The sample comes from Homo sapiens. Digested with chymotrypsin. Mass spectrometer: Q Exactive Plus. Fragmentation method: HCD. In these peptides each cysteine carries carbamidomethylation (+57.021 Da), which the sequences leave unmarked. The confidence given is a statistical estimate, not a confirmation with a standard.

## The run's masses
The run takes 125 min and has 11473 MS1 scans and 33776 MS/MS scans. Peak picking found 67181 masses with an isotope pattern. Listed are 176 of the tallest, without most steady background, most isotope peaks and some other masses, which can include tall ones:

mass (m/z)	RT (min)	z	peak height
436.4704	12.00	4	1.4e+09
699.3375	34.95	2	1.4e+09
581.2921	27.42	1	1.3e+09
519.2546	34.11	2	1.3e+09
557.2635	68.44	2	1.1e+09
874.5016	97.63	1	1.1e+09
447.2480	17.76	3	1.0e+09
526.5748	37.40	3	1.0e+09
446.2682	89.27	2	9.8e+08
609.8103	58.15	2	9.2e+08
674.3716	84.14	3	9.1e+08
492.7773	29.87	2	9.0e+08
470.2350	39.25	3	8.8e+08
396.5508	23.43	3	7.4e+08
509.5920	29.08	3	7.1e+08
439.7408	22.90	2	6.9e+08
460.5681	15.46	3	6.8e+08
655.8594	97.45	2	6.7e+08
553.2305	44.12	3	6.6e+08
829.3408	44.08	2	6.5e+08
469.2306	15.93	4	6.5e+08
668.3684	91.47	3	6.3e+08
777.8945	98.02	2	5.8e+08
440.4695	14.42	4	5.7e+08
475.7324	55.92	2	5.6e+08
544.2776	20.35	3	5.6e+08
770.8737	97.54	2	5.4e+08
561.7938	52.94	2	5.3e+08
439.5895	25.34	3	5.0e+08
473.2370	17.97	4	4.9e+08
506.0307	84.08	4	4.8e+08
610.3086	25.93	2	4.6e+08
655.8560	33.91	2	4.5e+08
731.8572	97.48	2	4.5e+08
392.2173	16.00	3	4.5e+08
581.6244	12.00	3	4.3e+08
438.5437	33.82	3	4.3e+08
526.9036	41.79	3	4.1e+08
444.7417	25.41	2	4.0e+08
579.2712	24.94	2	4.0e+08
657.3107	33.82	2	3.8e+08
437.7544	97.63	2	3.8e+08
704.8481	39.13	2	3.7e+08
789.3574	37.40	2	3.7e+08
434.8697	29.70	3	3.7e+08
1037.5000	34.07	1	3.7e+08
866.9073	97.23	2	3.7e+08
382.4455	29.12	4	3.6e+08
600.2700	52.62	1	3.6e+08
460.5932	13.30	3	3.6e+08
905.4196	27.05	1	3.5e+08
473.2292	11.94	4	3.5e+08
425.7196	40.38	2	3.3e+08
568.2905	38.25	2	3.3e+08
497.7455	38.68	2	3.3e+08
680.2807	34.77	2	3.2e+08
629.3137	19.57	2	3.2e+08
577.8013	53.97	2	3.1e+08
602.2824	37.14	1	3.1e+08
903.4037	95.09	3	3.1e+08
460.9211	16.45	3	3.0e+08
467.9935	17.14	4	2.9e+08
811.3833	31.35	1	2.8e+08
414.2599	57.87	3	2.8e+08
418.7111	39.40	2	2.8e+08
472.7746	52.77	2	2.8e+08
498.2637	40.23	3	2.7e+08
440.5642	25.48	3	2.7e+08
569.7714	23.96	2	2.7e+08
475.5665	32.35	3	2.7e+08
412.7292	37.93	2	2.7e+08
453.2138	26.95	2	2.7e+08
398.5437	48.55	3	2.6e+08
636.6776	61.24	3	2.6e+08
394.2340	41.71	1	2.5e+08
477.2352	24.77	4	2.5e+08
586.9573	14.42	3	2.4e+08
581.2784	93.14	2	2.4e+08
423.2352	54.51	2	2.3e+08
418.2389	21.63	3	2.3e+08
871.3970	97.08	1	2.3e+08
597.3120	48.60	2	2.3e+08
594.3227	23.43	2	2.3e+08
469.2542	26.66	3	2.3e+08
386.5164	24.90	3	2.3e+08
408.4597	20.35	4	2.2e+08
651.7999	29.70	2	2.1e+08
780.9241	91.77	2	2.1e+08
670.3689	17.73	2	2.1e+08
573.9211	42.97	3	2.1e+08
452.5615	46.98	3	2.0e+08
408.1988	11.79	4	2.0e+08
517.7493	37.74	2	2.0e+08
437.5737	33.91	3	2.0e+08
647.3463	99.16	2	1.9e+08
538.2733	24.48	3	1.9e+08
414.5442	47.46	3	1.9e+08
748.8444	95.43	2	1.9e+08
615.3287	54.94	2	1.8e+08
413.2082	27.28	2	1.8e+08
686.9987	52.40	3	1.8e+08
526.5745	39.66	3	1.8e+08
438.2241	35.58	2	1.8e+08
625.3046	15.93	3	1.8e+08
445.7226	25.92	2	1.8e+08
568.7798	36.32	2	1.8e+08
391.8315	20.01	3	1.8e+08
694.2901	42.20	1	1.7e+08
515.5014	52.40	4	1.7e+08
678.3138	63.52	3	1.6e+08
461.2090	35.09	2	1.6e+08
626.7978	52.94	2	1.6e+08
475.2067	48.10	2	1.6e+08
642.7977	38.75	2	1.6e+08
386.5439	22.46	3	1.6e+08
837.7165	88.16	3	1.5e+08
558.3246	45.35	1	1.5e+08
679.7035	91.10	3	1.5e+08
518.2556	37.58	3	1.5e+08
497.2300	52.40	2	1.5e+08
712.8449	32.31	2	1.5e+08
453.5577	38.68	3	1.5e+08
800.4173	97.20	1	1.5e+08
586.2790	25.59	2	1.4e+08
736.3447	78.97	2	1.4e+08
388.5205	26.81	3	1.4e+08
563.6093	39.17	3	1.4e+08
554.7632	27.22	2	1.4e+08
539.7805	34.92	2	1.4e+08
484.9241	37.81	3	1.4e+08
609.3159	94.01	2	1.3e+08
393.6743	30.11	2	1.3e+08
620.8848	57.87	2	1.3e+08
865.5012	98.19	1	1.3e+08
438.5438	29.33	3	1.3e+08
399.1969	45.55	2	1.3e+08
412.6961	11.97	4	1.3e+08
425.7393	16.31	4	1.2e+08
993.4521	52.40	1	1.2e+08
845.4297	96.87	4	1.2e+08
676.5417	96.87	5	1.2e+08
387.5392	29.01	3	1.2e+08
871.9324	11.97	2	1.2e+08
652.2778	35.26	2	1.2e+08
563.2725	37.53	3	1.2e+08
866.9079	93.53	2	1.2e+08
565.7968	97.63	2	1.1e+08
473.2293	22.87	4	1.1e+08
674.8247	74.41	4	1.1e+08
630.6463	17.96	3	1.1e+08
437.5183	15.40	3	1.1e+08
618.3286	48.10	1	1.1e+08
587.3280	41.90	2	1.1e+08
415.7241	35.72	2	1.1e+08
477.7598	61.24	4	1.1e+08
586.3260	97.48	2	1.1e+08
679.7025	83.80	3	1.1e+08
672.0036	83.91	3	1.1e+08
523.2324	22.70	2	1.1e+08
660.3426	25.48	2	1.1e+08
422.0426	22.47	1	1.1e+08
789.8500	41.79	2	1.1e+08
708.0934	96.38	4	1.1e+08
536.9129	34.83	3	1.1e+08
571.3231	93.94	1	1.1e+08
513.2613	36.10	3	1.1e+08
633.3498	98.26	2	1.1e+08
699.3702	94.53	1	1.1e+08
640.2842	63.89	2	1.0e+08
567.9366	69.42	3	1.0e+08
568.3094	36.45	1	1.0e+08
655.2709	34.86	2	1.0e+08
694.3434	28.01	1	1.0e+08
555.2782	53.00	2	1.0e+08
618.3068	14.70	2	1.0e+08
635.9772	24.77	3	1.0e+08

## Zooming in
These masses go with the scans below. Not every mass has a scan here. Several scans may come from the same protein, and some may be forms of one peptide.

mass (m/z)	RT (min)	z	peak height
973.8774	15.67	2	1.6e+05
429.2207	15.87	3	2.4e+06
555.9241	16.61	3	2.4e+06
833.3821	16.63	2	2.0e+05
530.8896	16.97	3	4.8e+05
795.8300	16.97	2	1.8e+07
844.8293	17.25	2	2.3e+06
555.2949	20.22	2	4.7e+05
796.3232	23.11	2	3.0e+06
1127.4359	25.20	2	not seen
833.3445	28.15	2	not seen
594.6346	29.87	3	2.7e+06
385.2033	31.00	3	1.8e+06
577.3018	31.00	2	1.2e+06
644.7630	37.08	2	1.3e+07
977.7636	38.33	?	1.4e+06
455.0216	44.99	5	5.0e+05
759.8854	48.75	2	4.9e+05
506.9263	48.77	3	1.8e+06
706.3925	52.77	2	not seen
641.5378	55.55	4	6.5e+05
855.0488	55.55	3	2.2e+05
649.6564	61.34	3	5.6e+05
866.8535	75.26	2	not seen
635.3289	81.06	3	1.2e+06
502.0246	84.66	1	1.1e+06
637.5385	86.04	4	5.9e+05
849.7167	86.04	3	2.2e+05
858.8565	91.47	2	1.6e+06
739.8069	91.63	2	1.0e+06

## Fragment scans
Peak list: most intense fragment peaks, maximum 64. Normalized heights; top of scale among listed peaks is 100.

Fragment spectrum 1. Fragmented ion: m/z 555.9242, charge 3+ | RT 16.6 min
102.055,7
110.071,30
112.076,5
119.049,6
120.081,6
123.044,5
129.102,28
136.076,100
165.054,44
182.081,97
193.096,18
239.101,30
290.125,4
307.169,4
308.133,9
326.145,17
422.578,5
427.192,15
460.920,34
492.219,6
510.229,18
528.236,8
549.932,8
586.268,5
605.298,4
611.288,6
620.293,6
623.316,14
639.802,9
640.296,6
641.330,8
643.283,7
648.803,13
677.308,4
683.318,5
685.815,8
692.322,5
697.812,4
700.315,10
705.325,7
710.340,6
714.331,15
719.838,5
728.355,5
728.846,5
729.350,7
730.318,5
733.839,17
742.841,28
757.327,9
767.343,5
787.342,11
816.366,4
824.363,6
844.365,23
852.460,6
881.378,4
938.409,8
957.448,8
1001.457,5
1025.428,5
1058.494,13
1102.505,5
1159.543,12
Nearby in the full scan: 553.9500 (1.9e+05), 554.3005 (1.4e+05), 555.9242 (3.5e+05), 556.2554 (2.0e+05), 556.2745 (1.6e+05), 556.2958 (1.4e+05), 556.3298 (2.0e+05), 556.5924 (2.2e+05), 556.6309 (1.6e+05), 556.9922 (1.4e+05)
Annotation:
182.081 y1
239.101 y2
767.343 y9
824.363 y10
881.378 y11
938.409 y12
1025.428 y13
620.293 y15^2+
326.145 b3
427.192 b4
528.236 b5
641.330 b6
728.355 b7
685.815 b16^2+
714.331 b17^2+
742.841 b18^2+
611.288 y15-H2O^2+
308.133 b3-H2O
510.229 b5-H2O
623.316 b6-H2O
710.340 b7-H2O
648.803 b15-NH3^2+
677.308 b16-NH3^2+
705.325 b17-H2O^2+
733.839 b18-H2O^2+
110.071 immonium H
136.076 immonium Y
Match: TSHTTISGGGSRGGGGGGY
Confidence in the match: 99%

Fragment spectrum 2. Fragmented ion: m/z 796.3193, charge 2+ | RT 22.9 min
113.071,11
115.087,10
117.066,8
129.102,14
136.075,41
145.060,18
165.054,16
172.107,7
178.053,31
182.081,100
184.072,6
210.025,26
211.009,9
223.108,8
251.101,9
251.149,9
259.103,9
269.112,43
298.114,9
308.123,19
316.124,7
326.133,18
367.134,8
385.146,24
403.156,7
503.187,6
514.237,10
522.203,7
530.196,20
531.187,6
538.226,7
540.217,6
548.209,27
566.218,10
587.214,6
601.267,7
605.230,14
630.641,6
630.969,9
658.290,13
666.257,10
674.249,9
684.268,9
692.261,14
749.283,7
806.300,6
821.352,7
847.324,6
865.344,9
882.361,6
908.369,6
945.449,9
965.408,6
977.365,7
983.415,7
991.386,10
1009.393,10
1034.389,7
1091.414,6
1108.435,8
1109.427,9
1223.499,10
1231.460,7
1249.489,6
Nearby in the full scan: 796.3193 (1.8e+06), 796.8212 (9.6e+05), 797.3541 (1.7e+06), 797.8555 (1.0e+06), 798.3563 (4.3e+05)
Annotation:
182.081 y1
269.112 y2
326.133 y3
882.361 y11
145.060 b2
259.103 b4
316.124 b5
403.156 b6
566.218 b7
1109.427 b16
251.101 y2-H2O
308.123 y3-H2O
865.344 y11-NH3
1009.393 y13-NH3
184.072 b3-H2O
298.114 b5-H2O
385.146 b6-H2O
548.209 b7-H2O
605.230 b8-H2O
692.261 b9-H2O
749.283 b10-H2O
806.300 b11-H2O
977.365 b14-H2O
1034.389 b15-H2O
1091.414 b16-H2O
1249.489 b17-NH3
117.066 a2
538.226 a7
136.075 immonium Y
Match: GSGGGSYGSGGGGGGGR(cit)GSY
Confidence in the match: 90%

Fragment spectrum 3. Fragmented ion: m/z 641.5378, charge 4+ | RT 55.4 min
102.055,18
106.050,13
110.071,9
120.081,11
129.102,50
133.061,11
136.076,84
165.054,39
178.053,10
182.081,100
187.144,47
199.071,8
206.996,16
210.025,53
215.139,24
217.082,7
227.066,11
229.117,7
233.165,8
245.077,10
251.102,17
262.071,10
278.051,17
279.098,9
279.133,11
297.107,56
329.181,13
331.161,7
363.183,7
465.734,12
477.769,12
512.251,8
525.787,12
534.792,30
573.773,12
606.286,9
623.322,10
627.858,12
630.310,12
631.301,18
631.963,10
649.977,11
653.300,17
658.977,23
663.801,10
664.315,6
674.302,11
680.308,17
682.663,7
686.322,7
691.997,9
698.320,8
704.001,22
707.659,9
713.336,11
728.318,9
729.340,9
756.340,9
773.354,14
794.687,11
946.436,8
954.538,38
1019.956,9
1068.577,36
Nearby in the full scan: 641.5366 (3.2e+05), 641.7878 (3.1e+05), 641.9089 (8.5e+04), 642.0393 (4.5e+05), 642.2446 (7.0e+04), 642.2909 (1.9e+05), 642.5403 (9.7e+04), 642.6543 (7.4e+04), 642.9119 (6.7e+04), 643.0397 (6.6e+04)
Annotation:
182.081 y1
297.107 y2
331.161 b3
465.734 b8^2+
573.773 b10^2+
630.310 b11^2+
946.436 b16^2+
631.301 b16^3+
1019.956 b17^2+
680.308 b17^3+
713.336 b18^3+
756.340 b19^3+
794.687 b20^3+
279.098 y2-H2O
102.055 immonium E
136.076 immonium Y
Match: KSDQSRLDSELKNM(ox)QDM(ox)VEDY
Confidence in the match: 90%

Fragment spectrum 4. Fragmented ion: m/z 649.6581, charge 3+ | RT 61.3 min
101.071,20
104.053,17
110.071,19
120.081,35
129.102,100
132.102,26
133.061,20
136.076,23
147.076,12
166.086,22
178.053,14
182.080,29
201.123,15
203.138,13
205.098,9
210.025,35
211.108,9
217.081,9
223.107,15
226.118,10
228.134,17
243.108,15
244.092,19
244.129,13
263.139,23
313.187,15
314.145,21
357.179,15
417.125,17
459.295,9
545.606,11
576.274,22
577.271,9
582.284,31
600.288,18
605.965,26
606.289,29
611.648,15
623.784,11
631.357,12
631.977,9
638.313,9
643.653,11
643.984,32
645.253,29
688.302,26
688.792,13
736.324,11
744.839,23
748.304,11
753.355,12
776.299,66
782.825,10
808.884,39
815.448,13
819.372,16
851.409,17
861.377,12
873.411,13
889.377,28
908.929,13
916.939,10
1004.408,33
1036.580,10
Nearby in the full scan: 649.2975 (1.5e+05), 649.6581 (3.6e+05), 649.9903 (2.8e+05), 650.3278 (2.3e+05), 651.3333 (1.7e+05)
Annotation:
132.102 y1
203.138 y2
459.295 y4
815.448 y7
645.253 b6
776.299 b7
889.377 b8
1004.408 b9
623.784 b11^2+
688.302 b12^2+
744.839 b13^2+
808.884 b14^2+
313.187 y3-H2O
736.324 b13-NH3^2+
748.304 a7
643.653 precursor-H2O^3+
643.984 precursor-NH3^3+
357.179 internal NEL
101.071 immonium Q
104.053 immonium M
Match: DRDNSGMIDKNELKQAL
Confidence in the match: 99%

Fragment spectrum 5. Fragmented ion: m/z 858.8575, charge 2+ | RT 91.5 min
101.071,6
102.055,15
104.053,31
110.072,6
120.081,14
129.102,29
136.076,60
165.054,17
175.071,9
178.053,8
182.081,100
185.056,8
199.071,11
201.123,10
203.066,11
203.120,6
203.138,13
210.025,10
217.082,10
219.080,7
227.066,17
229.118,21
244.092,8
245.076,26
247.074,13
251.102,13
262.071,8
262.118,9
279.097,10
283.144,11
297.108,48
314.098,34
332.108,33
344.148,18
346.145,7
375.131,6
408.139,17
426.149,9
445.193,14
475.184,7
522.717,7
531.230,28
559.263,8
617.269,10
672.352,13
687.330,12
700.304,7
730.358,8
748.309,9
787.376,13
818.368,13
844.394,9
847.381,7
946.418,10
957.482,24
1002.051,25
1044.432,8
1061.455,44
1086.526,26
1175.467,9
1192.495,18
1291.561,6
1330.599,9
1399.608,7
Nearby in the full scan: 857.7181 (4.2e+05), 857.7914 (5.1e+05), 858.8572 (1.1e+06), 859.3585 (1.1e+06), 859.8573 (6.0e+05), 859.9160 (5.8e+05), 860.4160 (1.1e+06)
Annotation:
182.081 y1
297.108 y2
426.149 y3
203.066 b2
332.108 b3
445.193 b4
687.330 b6
818.368 b7
1061.455 b9
531.230 b9^2+
1192.495 b10
1291.561 b11
279.097 y2-H2O
408.139 y3-H2O
185.056 b2-H2O
314.098 b3-H2O
1044.432 b9-NH3
522.717 b9-NH3^2+
1175.467 b10-NH3
175.071 a2
199.071 internal SE-H2O
201.123 internal VE-CO
217.082 internal SE
219.080 internal DM-CO
227.066 internal ED-H2O
229.118 internal VE
244.092 internal QD
245.076 internal ED
247.074 internal DM
346.145 internal DMV
375.131 internal MQD
475.184 internal DMVE
101.071 immonium Q
102.055 immonium E
104.053 immonium M
136.076 immonium Y
Match: DSELKNMQDMVEDY
Confidence in the match: 99%

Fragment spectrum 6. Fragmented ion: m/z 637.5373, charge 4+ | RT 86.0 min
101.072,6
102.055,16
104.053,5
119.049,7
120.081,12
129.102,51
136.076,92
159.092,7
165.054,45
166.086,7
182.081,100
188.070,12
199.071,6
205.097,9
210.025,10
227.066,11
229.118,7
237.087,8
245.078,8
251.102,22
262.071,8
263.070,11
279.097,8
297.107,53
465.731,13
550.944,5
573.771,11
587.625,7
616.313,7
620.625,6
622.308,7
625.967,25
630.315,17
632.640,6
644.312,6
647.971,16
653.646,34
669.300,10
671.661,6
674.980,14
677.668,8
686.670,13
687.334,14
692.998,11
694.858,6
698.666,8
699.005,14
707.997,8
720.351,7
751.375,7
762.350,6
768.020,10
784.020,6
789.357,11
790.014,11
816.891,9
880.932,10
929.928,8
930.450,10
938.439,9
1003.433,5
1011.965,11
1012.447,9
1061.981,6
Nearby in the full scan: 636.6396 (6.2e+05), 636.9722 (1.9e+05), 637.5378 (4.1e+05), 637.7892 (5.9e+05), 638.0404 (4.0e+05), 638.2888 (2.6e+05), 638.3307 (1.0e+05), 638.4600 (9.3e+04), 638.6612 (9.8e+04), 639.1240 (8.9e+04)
Against scan 3, the neutral mass is about 16.00 Da lighter. Shared peaks include that scan's b8^2+, b10^2+, b11^2+, y1 and y2. Moved by the same mass, divided by the ion's charge: that scan's b16^2+ to 938.439, b16^3+ to 625.967, b17^2+ to 1011.965, b17^3+ to 674.980, b18^3+ to 707.997.
Annotation:
182.081 y1
297.107 y2
166.086 b3^2+
930.450 b8
465.731 b8^2+
573.771 b10^2+
630.315 b11^2+
751.375 b13^2+
816.891 b14^2+
880.932 b15^2+
587.625 b15^3+
938.439 b16^2+
625.967 b16^3+
1011.965 b17^2+
674.980 b17^3+
707.997 b18^3+
789.357 b20^3+
279.097 y2-H2O
929.928 b16-NH3^2+
1003.433 b17-NH3^2+
227.066 internal ED-H2O
229.118 internal LD
245.078 internal ED
263.070 internal DM(ox)
101.072 immonium Q
102.055 immonium E
104.053 immonium M
136.076 immonium Y
Match: KSDQSRLDSELKNMQDM(ox)VEDY
Confidence in the match: 98%

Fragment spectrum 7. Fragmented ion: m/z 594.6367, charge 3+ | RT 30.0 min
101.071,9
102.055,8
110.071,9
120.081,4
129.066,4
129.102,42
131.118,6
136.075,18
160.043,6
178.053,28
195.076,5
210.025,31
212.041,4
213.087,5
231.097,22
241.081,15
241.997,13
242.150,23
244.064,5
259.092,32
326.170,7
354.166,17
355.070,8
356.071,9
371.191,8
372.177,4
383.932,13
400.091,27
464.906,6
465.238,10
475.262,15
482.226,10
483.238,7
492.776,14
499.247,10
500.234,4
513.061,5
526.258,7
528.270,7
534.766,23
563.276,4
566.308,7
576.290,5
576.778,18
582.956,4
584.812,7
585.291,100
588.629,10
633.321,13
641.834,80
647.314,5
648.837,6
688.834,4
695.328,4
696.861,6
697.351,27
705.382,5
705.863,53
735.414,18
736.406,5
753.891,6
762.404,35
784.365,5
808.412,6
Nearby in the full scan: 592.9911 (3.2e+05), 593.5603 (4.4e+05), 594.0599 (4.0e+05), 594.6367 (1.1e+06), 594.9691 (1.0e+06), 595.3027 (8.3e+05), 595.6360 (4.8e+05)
Annotation:
475.262 y4
647.314 y6
784.365 y7
499.247 y9^2+
534.766 y10^2+
585.291 y11^2+
641.834 y12^2+
705.863 y13^2+
762.404 y14^2+
259.092 b2
372.177 b3
500.234 b4
526.258 y10-NH3^2+
576.290 y11-H2O^2+
576.778 y11-NH3^2+
633.321 y12-NH3^2+
696.861 y13-H2O^2+
753.891 y14-NH3^2+
241.081 b2-H2O
354.166 b3-H2O
482.226 b4-H2O
688.834 b13-H2O^2+
102.055 a1
231.097 a2
588.629 precursor-H2O^3+
129.066 internal AG
242.150 internal LQ
371.191 internal ELQ
101.071 immonium Q
110.071 immonium H
Match: EELQITAGRHGDSVRN
Confidence in the match: 99%

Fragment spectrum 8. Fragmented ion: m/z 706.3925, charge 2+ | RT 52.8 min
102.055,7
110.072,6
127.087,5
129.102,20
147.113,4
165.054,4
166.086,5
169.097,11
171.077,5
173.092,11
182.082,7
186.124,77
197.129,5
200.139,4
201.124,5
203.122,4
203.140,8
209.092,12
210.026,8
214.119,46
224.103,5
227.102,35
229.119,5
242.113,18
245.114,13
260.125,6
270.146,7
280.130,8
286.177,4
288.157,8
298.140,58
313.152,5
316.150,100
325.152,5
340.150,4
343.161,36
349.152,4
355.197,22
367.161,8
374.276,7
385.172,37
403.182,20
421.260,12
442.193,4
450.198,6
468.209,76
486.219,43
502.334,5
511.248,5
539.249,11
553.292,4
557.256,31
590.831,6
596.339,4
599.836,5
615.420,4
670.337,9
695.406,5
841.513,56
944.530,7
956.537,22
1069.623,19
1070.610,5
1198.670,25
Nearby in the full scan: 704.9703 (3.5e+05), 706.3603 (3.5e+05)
Annotation:
147.113 y1
374.276 y3
502.334 y4
615.420 y5
841.513 y7
421.260 y7^2+
956.537 y8
1069.623 y9
1198.670 y10
599.836 y10^2+
214.119 b2
343.161 b3
129.102 y1-H2O
590.831 y10-H2O^2+
325.152 b3-H2O
186.124 a2
596.339 internal PEIQK
695.406 internal PEIQKV
102.055 immonium E
Match: NVEIDPEIQKVK
Confidence in the match: 99%

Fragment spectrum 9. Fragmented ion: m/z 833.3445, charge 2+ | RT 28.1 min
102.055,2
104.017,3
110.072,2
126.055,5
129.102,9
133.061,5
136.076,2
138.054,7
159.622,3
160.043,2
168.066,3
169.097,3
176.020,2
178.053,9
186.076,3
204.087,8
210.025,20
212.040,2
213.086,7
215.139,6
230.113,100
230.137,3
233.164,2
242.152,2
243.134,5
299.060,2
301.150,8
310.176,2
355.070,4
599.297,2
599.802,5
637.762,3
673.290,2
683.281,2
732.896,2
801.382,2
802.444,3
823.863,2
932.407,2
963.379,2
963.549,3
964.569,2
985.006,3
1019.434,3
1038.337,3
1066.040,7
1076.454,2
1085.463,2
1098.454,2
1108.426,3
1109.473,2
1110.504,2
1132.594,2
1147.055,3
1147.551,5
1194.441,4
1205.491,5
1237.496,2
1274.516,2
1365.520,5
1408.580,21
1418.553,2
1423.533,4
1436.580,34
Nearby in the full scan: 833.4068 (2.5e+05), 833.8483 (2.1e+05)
Annotation:
133.061 y1
230.113 y2
301.150 y3
1237.496 y11
1423.533 y13
243.134 b2
801.382 b7
932.407 b8
1019.434 b9
1076.454 b10
1205.491 b11
1365.520 b12
683.281 b12^2+
1436.580 b13
213.086 y2-NH3
1418.553 b13-H2O
215.139 a2
1408.580 a13
169.097 internal AP
102.055 immonium E
Match: LEGEESRMSGECAPN
Confidence in the match: 99%

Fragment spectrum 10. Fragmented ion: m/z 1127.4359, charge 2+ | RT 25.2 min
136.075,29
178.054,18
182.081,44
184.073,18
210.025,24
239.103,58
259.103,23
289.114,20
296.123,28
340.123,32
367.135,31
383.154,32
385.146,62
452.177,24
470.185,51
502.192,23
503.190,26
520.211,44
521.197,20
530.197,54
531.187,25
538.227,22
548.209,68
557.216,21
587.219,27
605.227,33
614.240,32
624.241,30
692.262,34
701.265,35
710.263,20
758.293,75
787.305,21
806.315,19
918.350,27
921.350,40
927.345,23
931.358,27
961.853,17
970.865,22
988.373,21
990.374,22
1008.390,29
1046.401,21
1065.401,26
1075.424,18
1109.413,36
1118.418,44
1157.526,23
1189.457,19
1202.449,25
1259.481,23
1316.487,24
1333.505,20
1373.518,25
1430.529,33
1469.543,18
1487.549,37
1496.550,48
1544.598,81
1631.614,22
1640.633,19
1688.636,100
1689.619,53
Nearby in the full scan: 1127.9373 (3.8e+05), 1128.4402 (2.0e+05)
Annotation:
182.081 y1
239.103 y2
296.123 y3
383.154 y4
470.185 y5
557.216 y6
614.240 y7
701.265 y8
758.293 y9
921.350 y10
1008.390 y11
1065.401 y12
1202.449 y13
1259.481 y14
1316.487 y15
1373.518 y16
1430.529 y17
1487.549 y18
1544.598 y19
1631.614 y20
1688.636 y21
259.103 b4
710.263 b9
1189.457 b16
1333.505 b18
1496.550 b19
1640.633 b21
452.177 y5-H2O
990.374 y11-H2O
1469.543 y18-H2O
1046.401 y26-H2O^2+
184.073 b3-H2O
385.146 b6-H2O
548.209 b7-H2O
605.227 b8-H2O
692.262 b9-H2O
806.315 b11-H2O
927.345 b24-H2O^2+
970.865 b25-H2O^2+
1118.418 precursor-H2O^2+
289.114 internal GSGS
136.075 immonium Y
Match: GSGGGSYGSGGGGGGHGSYGSGSSSGGY
Confidence in the match: 99%

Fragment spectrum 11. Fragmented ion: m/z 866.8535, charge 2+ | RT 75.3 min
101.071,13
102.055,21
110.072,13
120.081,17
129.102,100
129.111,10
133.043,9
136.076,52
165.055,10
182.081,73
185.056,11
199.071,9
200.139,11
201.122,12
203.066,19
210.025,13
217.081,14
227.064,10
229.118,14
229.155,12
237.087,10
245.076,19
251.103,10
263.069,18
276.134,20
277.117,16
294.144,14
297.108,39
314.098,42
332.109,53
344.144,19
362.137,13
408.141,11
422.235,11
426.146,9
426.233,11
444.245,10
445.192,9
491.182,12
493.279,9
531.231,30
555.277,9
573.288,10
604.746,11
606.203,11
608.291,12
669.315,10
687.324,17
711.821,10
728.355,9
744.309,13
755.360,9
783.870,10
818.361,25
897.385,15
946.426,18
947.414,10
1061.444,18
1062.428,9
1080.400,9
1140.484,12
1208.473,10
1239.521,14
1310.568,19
Against scan 5, this peptide measures about 15.99 Da heavier. Shared peaks include scan 5's b4, b6, b7, b9, b9^2+, y1, y2 and y3. Shifted by that mass: scan 5's b10 to 1208.473.
Annotation:
182.081 y1
297.108 y2
426.146 y3
203.066 b2
332.109 b3
445.192 b4
573.288 b5
687.324 b6
818.361 b7
946.426 b8
1061.444 b9
531.231 b9^2+
1208.473 b10
604.746 b10^2+
408.141 y3-H2O
185.056 b2-H2O
314.098 b3-H2O
555.277 b5-H2O
669.315 b6-H2O
199.071 internal SE-H2O
201.122 internal VE-CO
217.081 internal SE
227.064 internal ED-H2O
229.118 internal VE
245.076 internal ED
263.069 internal DM(ox)
344.144 internal VED
362.137 internal DM(ox)V
491.182 internal DM(ox)VE
101.071 immonium Q
102.055 immonium E
136.076 immonium Y
Match: DSELKNMQDM(ox)VEDY
Confidence in the match: 99%

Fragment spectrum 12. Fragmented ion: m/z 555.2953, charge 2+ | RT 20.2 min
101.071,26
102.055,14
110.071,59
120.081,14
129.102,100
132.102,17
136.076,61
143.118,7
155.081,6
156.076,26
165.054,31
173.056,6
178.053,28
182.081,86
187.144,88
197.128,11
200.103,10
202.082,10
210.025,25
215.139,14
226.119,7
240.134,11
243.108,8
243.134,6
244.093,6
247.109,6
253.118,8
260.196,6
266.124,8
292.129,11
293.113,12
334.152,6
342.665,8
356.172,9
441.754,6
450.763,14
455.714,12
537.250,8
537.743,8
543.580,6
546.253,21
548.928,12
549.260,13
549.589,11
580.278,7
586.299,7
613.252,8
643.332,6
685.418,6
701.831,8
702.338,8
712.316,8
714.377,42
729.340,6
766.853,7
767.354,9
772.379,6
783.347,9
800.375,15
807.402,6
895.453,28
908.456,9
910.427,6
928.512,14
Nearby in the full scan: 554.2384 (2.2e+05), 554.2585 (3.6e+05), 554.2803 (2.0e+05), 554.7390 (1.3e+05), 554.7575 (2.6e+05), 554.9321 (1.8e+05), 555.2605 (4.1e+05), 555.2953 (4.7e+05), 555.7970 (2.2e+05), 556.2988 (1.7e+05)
Annotation:
182.081 y1
253.118 y2
767.354 y7
895.453 y8
215.139 b2
685.418 b6
928.512 b9
292.129 y3-H2O
197.128 b2-H2O
187.144 a2
244.093 internal DGA
136.076 immonium Y
Match: TIKKDVDGAY
Confidence in the match: 99%

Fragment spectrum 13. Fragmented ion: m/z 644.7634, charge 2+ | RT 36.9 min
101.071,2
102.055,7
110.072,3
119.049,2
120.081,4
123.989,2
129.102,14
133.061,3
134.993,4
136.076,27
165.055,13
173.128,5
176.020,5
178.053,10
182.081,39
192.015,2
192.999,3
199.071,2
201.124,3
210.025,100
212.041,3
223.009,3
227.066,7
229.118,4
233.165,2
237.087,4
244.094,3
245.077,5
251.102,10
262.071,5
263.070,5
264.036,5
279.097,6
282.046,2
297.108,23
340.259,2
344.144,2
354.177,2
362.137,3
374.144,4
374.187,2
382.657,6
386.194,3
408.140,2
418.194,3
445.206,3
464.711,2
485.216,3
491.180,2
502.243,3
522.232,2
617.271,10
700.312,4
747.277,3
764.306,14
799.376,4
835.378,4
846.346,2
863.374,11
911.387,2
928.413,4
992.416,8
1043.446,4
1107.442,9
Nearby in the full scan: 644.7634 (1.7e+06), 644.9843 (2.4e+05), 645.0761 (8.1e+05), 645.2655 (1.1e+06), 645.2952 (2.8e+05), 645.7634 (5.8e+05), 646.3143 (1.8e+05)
Relative to scan 11, the neutral mass is about 444.18 Da lighter. The peaks in common include scan 11's y1 and y2. Shifted by that mass, divided by the ion's charge: scan 11's b7 to 374.187 (b3 here), b8 to 502.243 (b4 here), b9 to 617.271 (b5 here), b10 to 764.306 (b6 here), b10^2+ to 382.657 (b6^2+ here).
Annotation:
182.081 y1
297.108 y2
374.187 b3
502.243 b4
617.271 b5
764.306 b6
382.657 b6^2+
863.374 b7
992.416 b8
1107.442 b9
279.097 y2-H2O
408.140 y3-H2O
485.216 b4-NH3
700.312 b6-CH4SO
747.277 b6-NH3
374.144 b6-NH3^2+
799.376 b7-CH4SO
846.346 b7-NH3
928.413 b8-CH4SO
1043.446 b9-CH4SO
835.378 a7
344.144 internal VED
362.137 internal DM(ox)V
491.180 internal DM(ox)VE
101.071 immonium Q
102.055 immonium E
136.076 immonium Y
Match: KNMQDM(ox)VEDY
Confidence in the match: 99%

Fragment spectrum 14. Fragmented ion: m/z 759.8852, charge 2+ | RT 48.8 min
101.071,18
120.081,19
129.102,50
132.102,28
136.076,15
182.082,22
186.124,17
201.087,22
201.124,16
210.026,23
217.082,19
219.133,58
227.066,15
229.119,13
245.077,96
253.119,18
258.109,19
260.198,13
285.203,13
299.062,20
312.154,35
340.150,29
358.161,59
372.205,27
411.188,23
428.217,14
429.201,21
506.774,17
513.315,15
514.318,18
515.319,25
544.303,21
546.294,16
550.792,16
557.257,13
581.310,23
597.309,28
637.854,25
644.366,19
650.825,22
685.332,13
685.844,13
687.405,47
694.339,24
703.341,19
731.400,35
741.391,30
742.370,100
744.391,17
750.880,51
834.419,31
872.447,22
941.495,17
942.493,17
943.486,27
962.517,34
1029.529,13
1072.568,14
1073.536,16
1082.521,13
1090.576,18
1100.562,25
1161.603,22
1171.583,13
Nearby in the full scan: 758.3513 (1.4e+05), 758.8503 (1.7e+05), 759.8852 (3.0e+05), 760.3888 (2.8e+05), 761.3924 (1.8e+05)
Annotation:
132.102 y1
219.133 y2
834.419 y8
962.517 y9
1090.576 y10
1161.603 y11
581.310 y11^2+
637.854 y12^2+
245.077 b2
358.161 b3
429.201 b4
557.257 b5
1100.562 b10
550.792 b10^2+
1171.583 b11
650.825 b12^2+
694.339 b13^2+
201.124 y2-H2O
1072.568 y10-H2O
1073.536 y10-NH3
227.066 b2-H2O
340.150 b3-H2O
411.188 b4-H2O
685.332 b13-H2O^2+
217.082 a2
750.880 precursor-H2O^2+
201.087 internal AE
229.119 internal DI
428.217 internal DIAQ
101.071 immonium Q
Match: EDIAQKSKAEAESL
Confidence in the match: 99%

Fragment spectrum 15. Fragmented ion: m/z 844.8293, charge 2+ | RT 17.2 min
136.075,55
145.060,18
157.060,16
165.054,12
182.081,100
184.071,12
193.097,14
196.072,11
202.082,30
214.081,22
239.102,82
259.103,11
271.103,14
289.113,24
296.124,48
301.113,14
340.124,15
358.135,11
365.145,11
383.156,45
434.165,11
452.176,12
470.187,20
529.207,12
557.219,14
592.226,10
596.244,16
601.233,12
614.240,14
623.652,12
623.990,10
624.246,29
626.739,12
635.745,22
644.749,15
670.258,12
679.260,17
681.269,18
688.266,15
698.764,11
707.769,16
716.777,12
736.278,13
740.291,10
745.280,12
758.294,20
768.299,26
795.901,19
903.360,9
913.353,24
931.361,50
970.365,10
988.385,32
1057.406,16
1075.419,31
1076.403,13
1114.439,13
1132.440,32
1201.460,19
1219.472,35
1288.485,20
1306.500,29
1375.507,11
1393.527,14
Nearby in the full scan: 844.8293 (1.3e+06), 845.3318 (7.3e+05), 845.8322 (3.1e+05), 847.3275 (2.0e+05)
Against scan 10, the neutral mass is about 565.21 Da lighter. The peaks in common include that scan's y1, y2, y3, y4, y5, y6, y7 and y9. Moved by the same mass: that scan's b16 to 624.246 (b9 here), b18 to 768.299 (b11 here), b21 to 1075.419 (b14 here).
Annotation:
182.081 y1
239.102 y2
296.124 y3
383.156 y4
470.187 y5
557.219 y6
614.240 y7
758.294 y9
145.060 b2
202.082 b3
259.103 b4
624.246 b9
681.269 b10
768.299 b11
931.361 b12
988.385 b13
1075.419 b14
1132.440 b15
1219.472 b16
1306.500 b17
1393.527 b18
365.145 y4-H2O
452.176 y5-H2O
184.071 b3-H2O
913.353 b12-H2O
970.365 b13-H2O
1057.406 b14-H2O
529.207 b14-H2O^2+
1201.460 b16-H2O
601.233 b16-H2O^2+
1288.485 b17-H2O
644.749 b17-H2O^2+
688.266 b18-H2O^2+
716.777 b19-H2O^2+
745.280 b20-H2O^2+
289.113 internal GSGS
136.075 immonium Y
Match: GSGGGGGGHGSYGSGSSSGGY
Confidence in the match: 99%

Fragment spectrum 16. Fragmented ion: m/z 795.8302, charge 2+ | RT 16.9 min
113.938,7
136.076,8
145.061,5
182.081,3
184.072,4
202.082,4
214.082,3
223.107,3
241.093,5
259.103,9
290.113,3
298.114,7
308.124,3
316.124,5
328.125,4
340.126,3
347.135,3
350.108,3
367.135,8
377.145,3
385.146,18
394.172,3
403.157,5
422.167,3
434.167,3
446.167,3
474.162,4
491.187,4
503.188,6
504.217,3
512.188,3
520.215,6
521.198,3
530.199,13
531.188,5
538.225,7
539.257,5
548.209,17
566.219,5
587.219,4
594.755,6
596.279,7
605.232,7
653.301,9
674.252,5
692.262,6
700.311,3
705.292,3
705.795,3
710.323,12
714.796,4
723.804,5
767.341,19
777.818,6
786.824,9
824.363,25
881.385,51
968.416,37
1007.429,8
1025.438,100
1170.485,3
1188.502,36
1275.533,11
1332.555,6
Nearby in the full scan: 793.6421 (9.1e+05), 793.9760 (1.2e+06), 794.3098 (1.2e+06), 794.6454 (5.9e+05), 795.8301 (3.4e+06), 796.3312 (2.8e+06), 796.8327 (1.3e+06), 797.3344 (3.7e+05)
Relative to scan 2, the neutral mass is about 0.98 Da lighter. The peaks in common include scan 2's b2, b4, b5, b6, b7 and y1. Shifted by that mass: that scan's y11 to 881.385.
Annotation:
182.081 y1
539.257 y5
596.279 y6
653.301 y7
710.323 y8
767.341 y9
824.363 y10
881.385 y11
968.416 y12
1025.438 y13
1188.502 y14
594.755 y14^2+
1275.533 y15
1332.555 y16
723.804 y18^2+
145.061 b2
202.082 b3
259.103 b4
316.124 b5
403.157 b6
566.219 b7
705.292 b19^2+
308.124 y3-H2O
1007.429 y13-H2O
504.217 y13-H2O^2+
1170.485 y14-H2O
714.796 y18-H2O^2+
184.072 b3-H2O
241.093 b4-H2O
298.114 b5-H2O
385.146 b6-H2O
548.209 b7-H2O
605.232 b8-H2O
692.262 b9-H2O
538.225 a7
786.824 precursor-H2O^2+
136.076 immonium Y
705.795 b19^2+ iso1
Match: GSGGGSYGSGGGGGGGRGSY
Confidence in the match: 99%

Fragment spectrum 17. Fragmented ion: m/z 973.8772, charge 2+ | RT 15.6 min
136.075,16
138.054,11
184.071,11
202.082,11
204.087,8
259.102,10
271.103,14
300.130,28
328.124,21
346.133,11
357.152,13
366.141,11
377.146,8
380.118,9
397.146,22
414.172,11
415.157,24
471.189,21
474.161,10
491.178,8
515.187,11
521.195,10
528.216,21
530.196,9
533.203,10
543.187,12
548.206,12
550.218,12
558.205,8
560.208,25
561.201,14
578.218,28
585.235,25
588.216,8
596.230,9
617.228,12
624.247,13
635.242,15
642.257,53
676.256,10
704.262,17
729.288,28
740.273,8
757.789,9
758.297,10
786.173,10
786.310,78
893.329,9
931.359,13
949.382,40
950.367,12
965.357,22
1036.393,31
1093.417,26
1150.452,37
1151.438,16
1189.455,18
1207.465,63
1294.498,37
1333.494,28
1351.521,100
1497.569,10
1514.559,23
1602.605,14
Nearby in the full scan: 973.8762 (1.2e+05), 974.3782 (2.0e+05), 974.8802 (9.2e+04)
Annotation:
300.130 y3
357.152 y4
414.172 y5
471.189 y6
528.216 y7
585.235 y8
642.257 y9
729.288 y10
786.310 y11
949.382 y12
1036.393 y13
1093.417 y14
1150.452 y15
1207.465 y16
1294.498 y17
1351.521 y18
676.256 y18^2+
1514.559 y19
757.789 y19^2+
202.082 b3
259.102 b4
346.133 b5
596.230 b7
740.273 b9
624.247 y9-H2O
931.359 y12-H2O
1189.455 y16-H2O
1333.494 y18-H2O
184.071 b3-H2O
328.124 b5-H2O
415.157 b6-H2O
578.218 b7-H2O
635.242 b8-H2O
893.329 b12-H2O
965.357 precursor-NH3^2+
136.075 immonium Y
758.297 y19^2+ iso1
Match: GSGGSSYGSGGGSYGSGGGGGGHGS
Confidence in the match: 99%

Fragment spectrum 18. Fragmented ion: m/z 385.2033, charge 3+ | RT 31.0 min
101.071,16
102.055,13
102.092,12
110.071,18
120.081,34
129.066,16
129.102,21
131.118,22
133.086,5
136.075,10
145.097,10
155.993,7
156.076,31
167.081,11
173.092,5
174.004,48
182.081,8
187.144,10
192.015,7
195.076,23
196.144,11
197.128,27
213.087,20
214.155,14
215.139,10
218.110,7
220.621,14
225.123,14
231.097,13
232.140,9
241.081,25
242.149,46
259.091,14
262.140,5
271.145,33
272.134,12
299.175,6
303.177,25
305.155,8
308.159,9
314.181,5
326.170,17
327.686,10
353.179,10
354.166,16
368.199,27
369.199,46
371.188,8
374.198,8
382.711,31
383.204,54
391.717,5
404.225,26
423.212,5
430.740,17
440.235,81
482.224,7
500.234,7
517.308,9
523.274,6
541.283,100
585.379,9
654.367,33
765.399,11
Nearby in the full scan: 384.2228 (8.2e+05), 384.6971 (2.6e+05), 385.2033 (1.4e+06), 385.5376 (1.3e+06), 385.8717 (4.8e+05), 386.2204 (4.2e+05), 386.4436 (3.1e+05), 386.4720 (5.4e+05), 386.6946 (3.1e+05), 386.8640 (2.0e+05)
Against scan 7, this peptide measures about 628.30 Da lighter. Shared peaks include that scan's b2 and b4. Moved by the same mass, divided by the ion's charge: that scan's y10^2+ to 220.621 (y4^2+ here), y11^2+ to 271.145 (y5^2+ here), y12^2+ to 327.686 (y6^2+ here), y13^2+ to 391.717 (y7^2+ here).
Annotation:
156.076 y1
369.199 y3
440.235 y4
220.621 y4^2+
541.283 y5
271.145 y5^2+
654.367 y6
327.686 y6^2+
391.717 y7^2+
299.175 y8^3+
259.091 b2
500.234 b4
423.212 y4-NH3
523.274 y5-H2O
262.140 y5-H2O^2+
765.399 y7-NH3
382.711 y7-H2O^2+
383.204 y7-NH3^2+
241.081 b2-H2O
354.166 b3-H2O
482.224 b4-H2O
102.055 a1
231.097 a2
129.066 internal AG
145.097 internal TA-CO
173.092 internal TA
187.144 internal IT-CO
197.128 internal IT-H2O
214.155 internal LQ-CO
215.139 internal IT
242.149 internal LQ
101.071 immonium Q
110.071 immonium H
Match: EELQITAGRH
Confidence in the match: 99%

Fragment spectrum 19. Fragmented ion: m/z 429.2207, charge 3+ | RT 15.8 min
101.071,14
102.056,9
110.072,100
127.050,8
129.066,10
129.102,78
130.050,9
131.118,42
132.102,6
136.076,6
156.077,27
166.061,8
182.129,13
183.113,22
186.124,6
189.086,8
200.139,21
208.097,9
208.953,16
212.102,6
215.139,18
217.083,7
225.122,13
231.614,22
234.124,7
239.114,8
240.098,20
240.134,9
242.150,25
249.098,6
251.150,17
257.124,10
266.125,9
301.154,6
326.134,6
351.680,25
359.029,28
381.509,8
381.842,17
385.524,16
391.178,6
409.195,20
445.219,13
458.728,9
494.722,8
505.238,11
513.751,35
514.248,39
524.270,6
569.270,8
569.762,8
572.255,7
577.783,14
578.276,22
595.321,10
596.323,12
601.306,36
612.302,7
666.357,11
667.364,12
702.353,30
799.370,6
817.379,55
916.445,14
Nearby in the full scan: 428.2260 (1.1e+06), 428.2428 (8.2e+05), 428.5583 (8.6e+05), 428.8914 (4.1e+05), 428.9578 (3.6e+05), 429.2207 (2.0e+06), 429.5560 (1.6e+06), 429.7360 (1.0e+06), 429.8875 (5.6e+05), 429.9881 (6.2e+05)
Annotation:
156.077 y1
257.124 y2
129.066 y2^2+
601.306 y5
301.154 y5^2+
702.353 y6
351.680 y6^2+
817.379 y7
409.195 y7^2+
916.445 y8
458.728 y8^2+
242.150 b2
239.114 y2-H2O
799.370 y7-H2O
513.751 y9-H2O^2+
514.248 y9-NH3^2+
577.783 y10-H2O^2+
578.276 y10-NH3^2+
225.122 b2-NH3
189.086 internal TS
217.083 internal DT
101.071 immonium Q
110.072 immonium H
Match: LQQVDTSTRTH
Confidence in the match: 99%

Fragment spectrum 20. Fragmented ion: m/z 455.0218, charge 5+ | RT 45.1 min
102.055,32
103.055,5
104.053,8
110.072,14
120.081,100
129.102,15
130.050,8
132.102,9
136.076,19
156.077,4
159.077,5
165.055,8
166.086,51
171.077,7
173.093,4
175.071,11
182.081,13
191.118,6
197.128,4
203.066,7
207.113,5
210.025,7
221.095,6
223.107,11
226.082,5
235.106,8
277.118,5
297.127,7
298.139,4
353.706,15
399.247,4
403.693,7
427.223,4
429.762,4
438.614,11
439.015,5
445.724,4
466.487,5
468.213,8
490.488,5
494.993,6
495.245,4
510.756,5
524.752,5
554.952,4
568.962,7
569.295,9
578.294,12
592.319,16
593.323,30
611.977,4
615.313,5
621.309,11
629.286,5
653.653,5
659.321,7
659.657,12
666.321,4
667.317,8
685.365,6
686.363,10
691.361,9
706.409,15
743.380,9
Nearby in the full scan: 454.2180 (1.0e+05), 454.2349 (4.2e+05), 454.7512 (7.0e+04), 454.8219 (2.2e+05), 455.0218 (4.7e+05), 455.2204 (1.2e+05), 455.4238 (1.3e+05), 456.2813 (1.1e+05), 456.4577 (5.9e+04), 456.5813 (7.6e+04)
Annotation:
166.086 y1
667.317 y16^3+
399.247 b3
691.361 b5
403.693 b6^2+
468.213 b7^2+
524.752 b8^2+
578.294 b14^3+
621.309 b15^3+
659.321 b16^3+
277.118 y2-H2O
191.118 b3-H2O^2+
102.055 immonium E
120.081 immonium F
136.076 immonium Y
659.657 b16^3+ iso1
Match: RNKYEDEINKRTNAENEF at M+1
Confidence in the match: 98%

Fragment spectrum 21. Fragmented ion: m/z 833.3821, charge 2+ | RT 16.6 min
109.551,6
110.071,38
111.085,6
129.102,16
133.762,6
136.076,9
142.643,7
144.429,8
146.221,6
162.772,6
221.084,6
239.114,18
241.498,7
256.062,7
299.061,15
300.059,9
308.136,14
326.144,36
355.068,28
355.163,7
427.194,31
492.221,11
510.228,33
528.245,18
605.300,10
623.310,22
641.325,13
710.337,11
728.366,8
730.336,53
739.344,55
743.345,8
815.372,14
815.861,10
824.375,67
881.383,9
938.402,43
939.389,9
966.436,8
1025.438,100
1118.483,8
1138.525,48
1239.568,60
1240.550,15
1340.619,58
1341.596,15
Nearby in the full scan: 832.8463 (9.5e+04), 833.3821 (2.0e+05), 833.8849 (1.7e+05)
The same neutral mass as scan 1, at another charge and at about the same time. Recurring here: scan 1's b4, b5, b6, b7, y10, y11, y12 and y13.
Annotation:
824.375 y10
881.383 y11
938.402 y12
1025.438 y13
1138.525 y14
1239.568 y15
1340.619 y16
739.344 y17^2+
326.144 b3
427.194 b4
528.245 b5
641.325 b6
728.366 b7
730.336 y17-H2O^2+
308.136 b3-H2O
510.228 b5-H2O
623.310 b6-H2O
710.337 b7-H2O
239.114 internal HT
110.071 immonium H
136.076 immonium Y
Match: TSHTTISGGGSRGGGGGGY
Confidence in the match: 90%

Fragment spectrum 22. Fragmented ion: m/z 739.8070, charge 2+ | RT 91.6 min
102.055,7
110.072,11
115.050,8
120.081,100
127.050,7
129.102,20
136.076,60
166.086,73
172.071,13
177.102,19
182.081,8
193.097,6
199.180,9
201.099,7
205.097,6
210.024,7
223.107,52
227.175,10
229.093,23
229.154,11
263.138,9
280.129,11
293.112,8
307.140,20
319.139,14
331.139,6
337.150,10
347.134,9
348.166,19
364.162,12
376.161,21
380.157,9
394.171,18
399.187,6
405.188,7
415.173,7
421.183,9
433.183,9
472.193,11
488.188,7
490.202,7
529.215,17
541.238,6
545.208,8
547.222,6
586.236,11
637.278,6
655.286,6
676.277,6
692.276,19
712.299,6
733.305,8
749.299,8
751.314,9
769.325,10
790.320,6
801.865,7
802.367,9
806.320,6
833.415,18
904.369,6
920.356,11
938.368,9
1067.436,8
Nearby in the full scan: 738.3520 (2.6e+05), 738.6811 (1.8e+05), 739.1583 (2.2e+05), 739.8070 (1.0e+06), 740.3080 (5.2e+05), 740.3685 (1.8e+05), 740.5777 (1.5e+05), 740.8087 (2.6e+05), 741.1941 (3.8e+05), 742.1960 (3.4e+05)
Annotation:
166.086 y1
223.107 y2
280.129 y3
337.150 y4
394.171 y5
541.238 y6
655.286 y8
712.299 y9
769.325 y10
115.050 b2
172.071 b3
938.368 b13
205.097 y2-H2O
319.139 y4-H2O
488.188 b7-H2O
545.208 b8-H2O
692.276 b9-H2O
749.299 b10-H2O
806.320 b11-H2O
920.356 b13-H2O
1067.436 b14-H2O
229.093 internal GGGG
120.081 immonium F
136.076 immonium Y
Match: GGGYGGGGFGGGGFGGGGF
Confidence in the match: 99%

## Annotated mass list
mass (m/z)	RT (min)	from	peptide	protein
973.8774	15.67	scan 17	GSGGSSYGSGGGSYGSGGGGGGHGS	KRT1 (or a close relative), a contaminant
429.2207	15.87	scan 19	LQQVDTSTRTH	KRT1 (or a close relative), a contaminant
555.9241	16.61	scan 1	TSHTTISGGGSRGGGGGGY	KRT1 (or a close relative), a contaminant
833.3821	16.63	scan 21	TSHTTISGGGSRGGGGGGY	KRT1 (or a close relative), a contaminant
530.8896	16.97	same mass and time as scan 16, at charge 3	GSGGGSYGSGGGGGGGRGSY	KRT1 (or a close relative), a contaminant
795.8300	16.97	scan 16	GSGGGSYGSGGGGGGGRGSY	KRT1 (or a close relative), a contaminant
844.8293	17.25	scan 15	GSGGGGGGHGSYGSGSSSGGY	KRT1 (or a close relative), a contaminant
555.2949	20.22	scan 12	TIKKDVDGAY	KRT1 (or a close relative), a contaminant
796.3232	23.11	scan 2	GSGGGSYGSGGGGGGGR(cit)GSY	KRT1 (or a close relative), a contaminant
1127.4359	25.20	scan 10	GSGGGSYGSGGGGGGHGSYGSGSSSGGY	KRT1 (or a close relative), a contaminant
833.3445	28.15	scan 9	LEGEESRMSGECAPN	KRT1 (or a close relative), a contaminant
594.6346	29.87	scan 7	EELQITAGRHGDSVRN	KRT1 (or a close relative), a contaminant
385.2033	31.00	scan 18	EELQITAGRH	KRT1 (or a close relative), a contaminant
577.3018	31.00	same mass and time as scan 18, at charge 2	EELQITAGRH	KRT1 (or a close relative), a contaminant
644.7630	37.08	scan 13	KNMQDM(ox)VEDY	KRT1 (or a close relative), a contaminant
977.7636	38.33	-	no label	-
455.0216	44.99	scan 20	RNKYEDEINKRTNAENEF at M+1	KRT1 (or a close relative), a contaminant
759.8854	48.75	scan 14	EDIAQKSKAEAESL	KRT1 (or a close relative), a contaminant
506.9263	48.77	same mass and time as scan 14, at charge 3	EDIAQKSKAEAESL	KRT1 (or a close relative), a contaminant
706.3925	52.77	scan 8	NVEIDPEIQKVK	KRT1 (or a close relative), a contaminant
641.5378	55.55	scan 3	KSDQSRLDSELKNM(ox)QDM(ox)VEDY	KRT1 (or a close relative), a contaminant
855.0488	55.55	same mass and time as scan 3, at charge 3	KSDQSRLDSELKNM(ox)QDM(ox)VEDY	KRT1 (or a close relative), a contaminant
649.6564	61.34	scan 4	DRDNSGMIDKNELKQAL	PDCD6
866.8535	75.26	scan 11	DSELKNMQDM(ox)VEDY	KRT1 (or a close relative), a contaminant
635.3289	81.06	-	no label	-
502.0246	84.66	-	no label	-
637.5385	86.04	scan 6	KSDQSRLDSELKNMQDM(ox)VEDY	KRT1 (or a close relative), a contaminant
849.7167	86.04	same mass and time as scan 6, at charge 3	KSDQSRLDSELKNMQDM(ox)VEDY	KRT1 (or a close relative), a contaminant
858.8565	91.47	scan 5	DSELKNMQDMVEDY	KRT1 (or a close relative), a contaminant
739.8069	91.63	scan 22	GGGYGGGGFGGGGFGGGGF	KRT1 (or a close relative), a contaminant

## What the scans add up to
- Scans 1, 2, 3, 5, 6, 7, 8, 9, 10, 11, 12, 13, 14, 15, 16, 17, 18, 19, 20, 21 and 22: 17 peptides of Keratin, type II cytoskeletal 1 (KRT1, P04264), a common contaminant. These scans cover residues 91-109, 166-177, 215-225, 246-284, 286-295, 359-372, 378-393, 486-500, 507-525 and 533-587 of its 644 residues. 1 of the peptides could also come from a close relative.